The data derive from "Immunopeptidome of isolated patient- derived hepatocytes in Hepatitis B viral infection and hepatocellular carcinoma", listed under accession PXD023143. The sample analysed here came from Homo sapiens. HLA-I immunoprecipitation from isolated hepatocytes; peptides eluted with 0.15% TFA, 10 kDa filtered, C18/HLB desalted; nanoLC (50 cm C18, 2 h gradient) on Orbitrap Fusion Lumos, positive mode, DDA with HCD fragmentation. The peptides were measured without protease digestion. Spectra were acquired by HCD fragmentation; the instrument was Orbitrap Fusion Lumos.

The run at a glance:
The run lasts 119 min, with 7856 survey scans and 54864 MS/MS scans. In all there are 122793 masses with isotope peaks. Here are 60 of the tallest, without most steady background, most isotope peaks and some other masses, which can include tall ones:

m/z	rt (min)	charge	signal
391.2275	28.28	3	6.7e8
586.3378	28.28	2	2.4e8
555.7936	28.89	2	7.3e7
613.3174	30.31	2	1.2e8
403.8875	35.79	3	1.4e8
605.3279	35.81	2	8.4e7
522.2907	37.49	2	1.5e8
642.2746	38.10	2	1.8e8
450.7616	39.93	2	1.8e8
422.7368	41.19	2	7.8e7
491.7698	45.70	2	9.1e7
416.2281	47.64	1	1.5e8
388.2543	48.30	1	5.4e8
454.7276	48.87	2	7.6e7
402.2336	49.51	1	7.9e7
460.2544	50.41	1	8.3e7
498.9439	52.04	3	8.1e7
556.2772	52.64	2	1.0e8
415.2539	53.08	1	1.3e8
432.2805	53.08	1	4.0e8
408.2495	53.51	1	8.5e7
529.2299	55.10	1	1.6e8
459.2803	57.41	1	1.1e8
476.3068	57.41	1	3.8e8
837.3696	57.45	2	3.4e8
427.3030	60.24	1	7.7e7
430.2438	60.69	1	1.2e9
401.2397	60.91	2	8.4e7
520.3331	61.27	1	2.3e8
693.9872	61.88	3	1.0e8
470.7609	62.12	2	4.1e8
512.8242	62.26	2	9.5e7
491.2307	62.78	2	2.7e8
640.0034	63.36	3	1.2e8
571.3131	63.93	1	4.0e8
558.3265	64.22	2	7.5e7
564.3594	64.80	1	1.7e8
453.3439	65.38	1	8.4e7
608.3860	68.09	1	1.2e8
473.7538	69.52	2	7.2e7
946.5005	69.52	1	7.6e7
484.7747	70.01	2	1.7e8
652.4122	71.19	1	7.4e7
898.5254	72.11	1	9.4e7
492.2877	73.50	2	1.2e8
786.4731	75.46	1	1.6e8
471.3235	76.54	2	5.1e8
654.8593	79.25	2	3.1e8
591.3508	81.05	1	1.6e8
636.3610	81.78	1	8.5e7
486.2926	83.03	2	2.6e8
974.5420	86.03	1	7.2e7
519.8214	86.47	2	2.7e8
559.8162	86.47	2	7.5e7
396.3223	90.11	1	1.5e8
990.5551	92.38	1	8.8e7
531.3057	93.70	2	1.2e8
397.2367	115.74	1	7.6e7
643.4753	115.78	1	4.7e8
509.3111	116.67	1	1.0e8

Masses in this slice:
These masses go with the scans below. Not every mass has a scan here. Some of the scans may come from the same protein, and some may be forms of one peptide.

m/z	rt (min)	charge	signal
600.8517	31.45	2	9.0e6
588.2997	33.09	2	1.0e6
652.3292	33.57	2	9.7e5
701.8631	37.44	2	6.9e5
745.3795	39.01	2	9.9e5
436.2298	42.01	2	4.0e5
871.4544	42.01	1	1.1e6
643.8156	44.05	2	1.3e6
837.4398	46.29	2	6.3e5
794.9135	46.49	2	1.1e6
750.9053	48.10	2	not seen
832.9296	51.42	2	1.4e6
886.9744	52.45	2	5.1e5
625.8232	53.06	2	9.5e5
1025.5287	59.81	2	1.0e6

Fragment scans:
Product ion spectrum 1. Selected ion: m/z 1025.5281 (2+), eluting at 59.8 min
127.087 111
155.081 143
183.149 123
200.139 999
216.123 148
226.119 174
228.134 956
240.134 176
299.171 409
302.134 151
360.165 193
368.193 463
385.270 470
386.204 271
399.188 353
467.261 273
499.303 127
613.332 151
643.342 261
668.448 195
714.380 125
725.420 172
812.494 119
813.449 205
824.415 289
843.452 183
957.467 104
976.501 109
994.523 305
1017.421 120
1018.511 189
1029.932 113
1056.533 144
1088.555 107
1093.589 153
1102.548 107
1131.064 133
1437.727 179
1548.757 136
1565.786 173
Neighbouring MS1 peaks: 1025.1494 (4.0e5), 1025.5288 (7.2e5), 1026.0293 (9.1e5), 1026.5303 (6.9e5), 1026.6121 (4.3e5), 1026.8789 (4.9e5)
Marked peaks: 824.415 (y7) | 994.523 (y9 +GL) | 1093.589 (y10 +V) | 1437.727 (y13 +TNE) | 1565.786 (y14 +Q) | 228.134 (b2 +NI) | 299.171 (b3 +A) | 386.204 (b4 +S) | 613.332 (b6 +VQ) | 714.380 (b7 +T) | 957.467 (b9 +NE) | 1056.533 (b10 +V) | 1548.757 (y14-NH3) | 368.193 (b4-H2O) | 467.261 (b5-H2O) | 200.139 (a2)
Putative peptide: NIASVQTNEVGLKQADTVY
Posterior probability: 0.99

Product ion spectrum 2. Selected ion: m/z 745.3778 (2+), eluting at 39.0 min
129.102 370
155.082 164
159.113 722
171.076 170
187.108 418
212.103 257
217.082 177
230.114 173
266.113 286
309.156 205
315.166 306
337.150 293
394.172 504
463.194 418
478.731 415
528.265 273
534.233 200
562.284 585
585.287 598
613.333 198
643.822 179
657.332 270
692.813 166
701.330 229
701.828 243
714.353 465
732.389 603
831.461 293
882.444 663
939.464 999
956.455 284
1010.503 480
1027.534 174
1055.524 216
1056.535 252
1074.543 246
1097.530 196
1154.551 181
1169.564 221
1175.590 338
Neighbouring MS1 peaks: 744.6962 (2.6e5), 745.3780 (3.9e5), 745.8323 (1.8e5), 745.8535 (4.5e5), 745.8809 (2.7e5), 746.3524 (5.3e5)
Marked peaks: 562.284 (y5) | 732.389 (y7 +GL) | 831.461 (y8 +V) | 1074.543 (y10 +NE) | 1175.590 (y11 +T) | 187.108 (b2 +SV) | 315.166 (b3 +Q) | 217.082 (y2-H2O) | 1056.535 (y10-H2O) | 159.113 (a2)
Putative peptide: SVQTNEVGLKQADT
Posterior probability: 0.90

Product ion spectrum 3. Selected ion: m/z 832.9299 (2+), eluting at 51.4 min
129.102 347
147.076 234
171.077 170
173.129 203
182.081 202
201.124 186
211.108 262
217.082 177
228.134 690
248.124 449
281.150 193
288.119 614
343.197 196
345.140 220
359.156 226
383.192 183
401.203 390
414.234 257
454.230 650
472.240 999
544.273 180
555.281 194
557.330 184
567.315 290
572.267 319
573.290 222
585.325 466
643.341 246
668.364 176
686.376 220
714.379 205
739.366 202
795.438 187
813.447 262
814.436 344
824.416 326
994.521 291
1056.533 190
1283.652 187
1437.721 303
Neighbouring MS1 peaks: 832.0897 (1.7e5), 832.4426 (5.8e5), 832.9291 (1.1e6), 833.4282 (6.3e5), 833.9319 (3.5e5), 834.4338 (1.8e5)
Against scan 1, the neutral mass is about 385.20 Da lighter. The peaks in common include that scan's y7, y9 and y13. Shifted by that mass: that scan's b6 to 228.134 (b2 here), b9 to 572.267 (b5 here).
Marked peaks: 182.081 (y1 +Y) | 281.150 (y2 +V) | 824.416 (y7) | 994.521 (y9 +GL) | 1437.721 (y13) | 228.134 (b2 +VQ) | 572.267 (b5 +TNE) | 1283.652 (b12) | 211.108 (b2-NH3) | 544.273 (a5) | 288.119 (ADT internal) | 345.140 (TNE internal)
Putative peptide: VQTNEVGLKQADTVY
Posterior probability: 0.99

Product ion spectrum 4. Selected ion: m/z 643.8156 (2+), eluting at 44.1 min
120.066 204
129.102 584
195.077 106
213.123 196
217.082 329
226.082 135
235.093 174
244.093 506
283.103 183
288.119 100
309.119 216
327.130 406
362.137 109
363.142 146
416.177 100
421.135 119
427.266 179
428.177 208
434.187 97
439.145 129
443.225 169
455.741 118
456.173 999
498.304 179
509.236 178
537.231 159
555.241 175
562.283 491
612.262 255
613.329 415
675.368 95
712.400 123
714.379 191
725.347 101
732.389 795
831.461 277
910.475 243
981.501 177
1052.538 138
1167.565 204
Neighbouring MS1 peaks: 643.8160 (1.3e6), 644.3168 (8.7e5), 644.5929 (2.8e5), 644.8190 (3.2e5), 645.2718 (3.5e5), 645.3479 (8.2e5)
Compared with scan 2, the neutral mass is about 203.12 Da lighter. Recurring here: scan 2's y5, y7 and y8.
Marked peaks: 120.066 (y1 +T) | 235.093 (y2 +D) | 434.187 (y4 +QA) | 562.283 (y5 +K) | 675.368 (y6 +L) | 732.389 (y7 +G) | 831.461 (y8 +V) | 327.130 (b3 +(pyro)-QTN) | 456.173 (b4 +E) | 555.241 (b5 +V) | 612.262 (b6 +G) | 725.347 (b7 +L) | 981.501 (b9 +KQ) | 1052.538 (b10 +A) | 1167.565 (b11 +D) | 217.082 (y2-H2O) | 288.119 (y3-H2O) | 416.177 (y4-H2O) | 714.379 (y7-H2O) | 195.077 (b2-H2O) | 309.119 (b3-H2O) | 439.145 (b4-NH3) | 537.231 (b5-H2O) | 428.177 (a4) | 226.082 (NE-H2O internal) | 244.093 (NE internal) | 427.266 (GLKQ internal) | 443.225 (KQAD internal)
Putative peptide: (pyro)-QTNEVGLKQADT
Posterior probability: 0.99

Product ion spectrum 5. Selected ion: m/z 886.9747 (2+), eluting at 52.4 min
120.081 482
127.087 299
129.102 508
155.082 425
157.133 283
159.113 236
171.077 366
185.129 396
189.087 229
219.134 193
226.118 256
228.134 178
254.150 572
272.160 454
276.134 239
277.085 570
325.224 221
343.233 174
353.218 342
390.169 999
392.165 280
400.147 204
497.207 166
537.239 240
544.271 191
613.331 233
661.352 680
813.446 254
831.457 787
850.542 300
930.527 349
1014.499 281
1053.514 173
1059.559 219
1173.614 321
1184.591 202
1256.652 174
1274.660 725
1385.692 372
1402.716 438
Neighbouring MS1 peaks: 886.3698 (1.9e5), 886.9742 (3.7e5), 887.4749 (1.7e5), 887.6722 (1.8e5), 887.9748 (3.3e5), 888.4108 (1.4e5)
Marked peaks: 219.134 (y2 +TV) | 661.352 (y6) | 831.457 (y8 +GL) | 930.527 (y9 +V) | 1059.559 (y10 +E) | 1173.614 (y11 +N) | 1274.660 (y12 +T) | 1402.716 (y13 +Q) | 185.129 (b2 +IA) | 272.160 (b3 +S) | 813.446 (y8-H2O) | 1256.652 (y12-H2O) | 1385.692 (y13-NH3) | 254.150 (b3-H2O) | 353.218 (b4-H2O) | 157.133 (a2) | 228.134 (VQ internal)
Putative peptide: IASVQTNEVGLKQADTV
Posterior probability: 0.99

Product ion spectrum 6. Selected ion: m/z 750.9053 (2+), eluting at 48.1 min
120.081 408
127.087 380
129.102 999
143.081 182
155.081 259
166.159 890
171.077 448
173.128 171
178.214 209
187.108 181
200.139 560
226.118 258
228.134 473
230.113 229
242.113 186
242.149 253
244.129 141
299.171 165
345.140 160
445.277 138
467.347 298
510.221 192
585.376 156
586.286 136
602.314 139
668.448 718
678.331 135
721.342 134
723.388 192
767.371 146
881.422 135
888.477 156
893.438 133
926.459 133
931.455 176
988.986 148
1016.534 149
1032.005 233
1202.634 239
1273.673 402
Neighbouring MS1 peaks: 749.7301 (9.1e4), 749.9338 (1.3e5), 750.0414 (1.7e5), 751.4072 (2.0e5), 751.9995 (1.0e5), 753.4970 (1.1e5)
Relative to scan 1, this peptide measures about 549.25 Da lighter. The peaks in common include scan 1's b2 and b3. Shifted by that mass: scan 1's y9 to 445.277 (y4 here), y13 to 888.477 (y8 here), y14 to 1016.534 (y9 here).
Marked peaks: 445.277 (y4) | 888.477 (y8) | 1016.534 (y9 +Q) | 1202.634 (y11 +SV) | 1273.673 (y12 +A) | 228.134 (b2 +NI) | 299.171 (b3 +A) | 200.139 (a2) | 345.140 (TNE internal)
Putative peptide: NIASVQTNEVGLKQ
Posterior probability: 0.90

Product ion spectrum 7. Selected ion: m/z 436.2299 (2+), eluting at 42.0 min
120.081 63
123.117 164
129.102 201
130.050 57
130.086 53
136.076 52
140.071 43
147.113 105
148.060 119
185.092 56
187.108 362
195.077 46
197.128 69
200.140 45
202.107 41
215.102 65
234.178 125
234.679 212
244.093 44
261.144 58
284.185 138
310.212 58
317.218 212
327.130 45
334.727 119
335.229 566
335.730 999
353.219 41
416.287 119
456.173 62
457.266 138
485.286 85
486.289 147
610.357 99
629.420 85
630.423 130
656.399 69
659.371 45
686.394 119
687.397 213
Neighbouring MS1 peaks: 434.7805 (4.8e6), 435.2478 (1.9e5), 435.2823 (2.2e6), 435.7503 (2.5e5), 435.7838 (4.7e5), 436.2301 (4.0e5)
Against scan 4, this peptide measures about 415.17 Da lighter. The peaks in common include that scan's b3 and b4. Moved by the same mass: that scan's y5 to 147.113 (y1 here), y7 to 317.218 (y3 here), y8 to 416.287 (y4 here).
Marked peaks: 147.113 (y1 +K) | 317.218 (y3 +GL) | 416.287 (y4 +V) | 659.371 (y6 +NE) | 327.130 (b3 +(pyro)-QTN) | 456.173 (b4 +E) | 129.102 (y1-H2O) | 130.086 (y1-NH3) | 195.077 (b2-H2O) | 185.092 (a2)
Putative peptide: (pyro)-QTNEVGLK
Posterior probability: 0.90

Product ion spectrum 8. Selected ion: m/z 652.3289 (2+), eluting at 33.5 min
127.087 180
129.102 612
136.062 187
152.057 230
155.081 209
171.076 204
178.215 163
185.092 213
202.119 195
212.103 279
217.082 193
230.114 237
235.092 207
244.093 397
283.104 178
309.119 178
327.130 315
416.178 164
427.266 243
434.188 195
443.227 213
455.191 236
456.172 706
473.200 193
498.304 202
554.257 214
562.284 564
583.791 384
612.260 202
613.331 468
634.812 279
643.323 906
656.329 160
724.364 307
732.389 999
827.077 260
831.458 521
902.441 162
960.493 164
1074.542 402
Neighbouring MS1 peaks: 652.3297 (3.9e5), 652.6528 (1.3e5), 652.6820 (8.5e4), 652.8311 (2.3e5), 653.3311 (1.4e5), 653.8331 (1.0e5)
Compared with scan 4, the neutral mass is about 17.03 Da heavier. Shared peaks include scan 4's y2, y4, y5, y7 and y8. Moved by the same mass: that scan's b4 to 473.200.
Marked peaks: 235.092 (y2 +DT) | 434.188 (y4 +QA) | 562.284 (y5 +K) | 732.389 (y7 +GL) | 831.458 (y8 +V) | 960.493 (y9 +E) | 1074.542 (y10 +N) | 230.114 (b2 +QT) | 473.200 (b4 +NE) | 217.082 (y2-H2O) | 416.178 (y4-H2O) | 212.103 (b2-H2O) | 327.130 (b3-NH3) | 455.191 (b4-H2O) | 456.172 (b4-NH3) | 554.257 (b5-H2O) | 612.260 (b6-NH3) | 724.364 (b7-H2O) | 583.791 (b11-H2O 2+) | 202.119 (a2) | 643.323 (precursor-H2O 2+) | 244.093 (NE internal) | 427.266 (GLKQ internal) | 443.227 (KQAD internal)
Putative peptide: QTNEVGLKQADT
Posterior probability: 0.99

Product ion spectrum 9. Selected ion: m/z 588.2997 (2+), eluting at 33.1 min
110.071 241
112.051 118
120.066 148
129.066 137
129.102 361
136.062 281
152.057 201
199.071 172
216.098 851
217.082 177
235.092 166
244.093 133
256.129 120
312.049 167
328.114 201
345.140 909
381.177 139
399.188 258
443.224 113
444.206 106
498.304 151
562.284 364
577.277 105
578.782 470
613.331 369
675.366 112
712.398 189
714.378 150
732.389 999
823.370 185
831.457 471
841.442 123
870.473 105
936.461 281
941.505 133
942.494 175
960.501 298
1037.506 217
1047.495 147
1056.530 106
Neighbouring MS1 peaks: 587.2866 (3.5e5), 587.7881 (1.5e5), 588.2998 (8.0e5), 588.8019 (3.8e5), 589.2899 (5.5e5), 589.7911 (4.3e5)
Against scan 8, this peptide measures about 128.06 Da lighter. Recurring here: that scan's y2, y5, y7, y8 and y9. Shifted by that mass: scan 8's b4 to 345.140 (b3 here).
Marked peaks: 120.066 (y1 +T) | 235.092 (y2 +D) | 562.284 (y5 +KQA) | 675.366 (y6 +L) | 732.389 (y7 +G) | 831.457 (y8 +V) | 960.501 (y9 +E) | 216.098 (b2 +TN) | 345.140 (b3 +E) | 444.206 (b4 +V) | 870.473 (b8) | 941.505 (b9 +A) | 1056.530 (b10 +D) | 217.082 (y2-H2O) | 714.378 (y7-H2O) | 942.494 (y9-H2O) | 199.071 (b2-NH3) | 328.114 (b3-NH3) | 244.093 (NE internal) | 443.224 (KQAD internal)
Putative peptide: TNEVGLKQADT
Posterior probability: 0.99

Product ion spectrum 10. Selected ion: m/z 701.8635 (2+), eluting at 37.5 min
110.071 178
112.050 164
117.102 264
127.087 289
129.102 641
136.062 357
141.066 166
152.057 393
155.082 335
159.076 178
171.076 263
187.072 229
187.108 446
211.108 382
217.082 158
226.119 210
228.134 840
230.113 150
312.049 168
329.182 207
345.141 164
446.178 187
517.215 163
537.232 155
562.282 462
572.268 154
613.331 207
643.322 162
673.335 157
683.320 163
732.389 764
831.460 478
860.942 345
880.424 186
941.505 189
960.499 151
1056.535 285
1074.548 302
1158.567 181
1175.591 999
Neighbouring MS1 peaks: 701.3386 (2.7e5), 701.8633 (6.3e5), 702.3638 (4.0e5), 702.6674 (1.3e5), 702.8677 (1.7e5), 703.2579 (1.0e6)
Relative to scan 2, this peptide measures about 87.03 Da lighter. Shared peaks include that scan's y5, y7, y8, y10 and y11. Moved by the same mass: scan 2's b3 to 228.134 (b2 here).
Marked peaks: 562.282 (y5) | 732.389 (y7 +GL) | 831.460 (y8 +V) | 960.499 (y9 +E) | 1074.548 (y10 +N) | 1175.591 (y11 +T) | 228.134 (b2 +VQ) | 329.182 (b3 +T) | 572.268 (b5 +NE) | 217.082 (y2-H2O) | 1056.535 (y10-H2O) | 1158.567 (y11-NH3) | 643.322 (y12-H2O 2+) | 211.108 (b2-NH3) | 159.076 (AD-CO internal) | 187.072 (AD internal) | 230.113 (QT internal) | 345.141 (TNE internal)
Putative peptide: VQTNEVGLKQADT
Posterior probability: 0.99

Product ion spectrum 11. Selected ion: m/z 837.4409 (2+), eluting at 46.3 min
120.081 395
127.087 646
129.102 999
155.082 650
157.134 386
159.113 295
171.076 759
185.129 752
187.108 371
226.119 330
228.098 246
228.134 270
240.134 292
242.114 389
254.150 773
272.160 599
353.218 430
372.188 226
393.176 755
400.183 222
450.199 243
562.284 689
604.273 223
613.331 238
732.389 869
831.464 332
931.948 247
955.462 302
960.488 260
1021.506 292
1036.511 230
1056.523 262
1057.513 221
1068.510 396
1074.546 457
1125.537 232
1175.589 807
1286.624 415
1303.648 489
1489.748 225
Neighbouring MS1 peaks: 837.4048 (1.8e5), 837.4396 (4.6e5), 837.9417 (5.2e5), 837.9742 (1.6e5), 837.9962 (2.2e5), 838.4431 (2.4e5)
Relative to scan 5, the neutral mass is about 99.07 Da lighter. The peaks in common include that scan's b2 and b3. Moved by the same mass: that scan's y6 to 562.284 (y5 here), y8 to 732.389 (y7 here), y9 to 831.464 (y8 here), y11 to 1074.546 (y10 here), y12 to 1175.589 (y11 here).
Marked peaks: 562.284 (y5) | 732.389 (y7 +GL) | 831.464 (y8 +V) | 1074.546 (y10 +NE) | 1175.589 (y11 +T) | 1303.648 (y12 +Q) | 1489.748 (y14 +SV) | 185.129 (b2 +IA) | 272.160 (b3 +S) | 1056.523 (y10-H2O) | 1057.513 (y10-NH3) | 1286.624 (y12-NH3) | 254.150 (b3-H2O) | 353.218 (b4-H2O) | 157.134 (a2) | 159.113 (SV-CO internal) | 187.108 (SV internal) | 228.134 (VQ internal) | 400.183 (NEVG internal)
Putative peptide: IASVQTNEVGLKQADT
Posterior probability: 0.99

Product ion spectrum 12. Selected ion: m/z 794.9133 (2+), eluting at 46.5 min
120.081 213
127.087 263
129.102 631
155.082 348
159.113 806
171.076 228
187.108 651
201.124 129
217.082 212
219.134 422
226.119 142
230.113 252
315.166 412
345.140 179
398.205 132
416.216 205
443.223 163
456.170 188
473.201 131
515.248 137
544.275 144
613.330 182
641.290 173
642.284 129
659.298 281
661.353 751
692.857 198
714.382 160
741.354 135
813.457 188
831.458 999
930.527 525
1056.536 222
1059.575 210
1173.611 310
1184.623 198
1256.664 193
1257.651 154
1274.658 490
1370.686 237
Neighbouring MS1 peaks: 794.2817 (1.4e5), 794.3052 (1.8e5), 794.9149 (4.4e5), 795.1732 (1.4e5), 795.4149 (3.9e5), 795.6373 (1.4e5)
Compared with scan 2, the neutral mass is about 99.07 Da heavier. Shared peaks include that scan's b2 and b3. Shifted by that mass: scan 2's y5 to 661.353 (y6 here), y7 to 831.458 (y8 here), y8 to 930.527 (y9 here), y10 to 1173.611 (y11 here), y11 to 1274.658 (y12 here).
Marked peaks: 219.134 (y2 +TV) | 661.353 (y6) | 831.458 (y8 +GL) | 930.527 (y9 +V) | 1059.575 (y10 +E) | 1173.611 (y11 +N) | 1274.658 (y12 +T) | 187.108 (b2 +SV) | 315.166 (b3 +Q) | 416.216 (b4 +T) | 659.298 (b6 +NE) | 1184.623 (b11) | 1370.686 (b13 +AD) | 201.124 (y2-H2O) | 515.248 (y5-H2O) | 813.457 (y8-H2O) | 692.857 (y13-H2O 2+) | 398.205 (b4-H2O) | 641.290 (b6-H2O) | 159.113 (a2) | 217.082 (DT internal) | 230.113 (QT internal) | 345.140 (TNE internal) | 443.223 (VQTN internal) | 473.201 (QTNE internal)
Putative peptide: SVQTNEVGLKQADTV
Posterior probability: 0.99

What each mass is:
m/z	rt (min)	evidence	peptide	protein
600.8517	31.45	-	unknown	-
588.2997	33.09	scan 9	TNEVGLKQADT	CPS1
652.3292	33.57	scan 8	QTNEVGLKQADT	CPS1
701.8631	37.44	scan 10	VQTNEVGLKQADT	CPS1
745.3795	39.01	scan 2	SVQTNEVGLKQADT	CPS1
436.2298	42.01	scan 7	(pyro)-QTNEVGLK	CPS1
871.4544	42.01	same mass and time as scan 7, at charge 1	(pyro)-QTNEVGLK	CPS1
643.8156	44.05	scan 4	(pyro)-QTNEVGLKQADT	CPS1
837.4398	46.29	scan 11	IASVQTNEVGLKQADT	CPS1
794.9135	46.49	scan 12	SVQTNEVGLKQADTV	CPS1
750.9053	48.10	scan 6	NIASVQTNEVGLKQ	CPS1
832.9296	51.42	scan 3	VQTNEVGLKQADTVY	CPS1
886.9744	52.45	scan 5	IASVQTNEVGLKQADTV	CPS1
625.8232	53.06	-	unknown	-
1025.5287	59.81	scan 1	NIASVQTNEVGLKQADTVY	CPS1

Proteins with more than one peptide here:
- Scans 1, 2, 3, 4, 5, 6, 7, 8, 9, 10, 11 and 12: 11 peptides of Carbamoyl-phosphate synthase [ammonia], mitochondrial (CPS1, P31327). These scans cover residues 465-483 of its 1500 residues.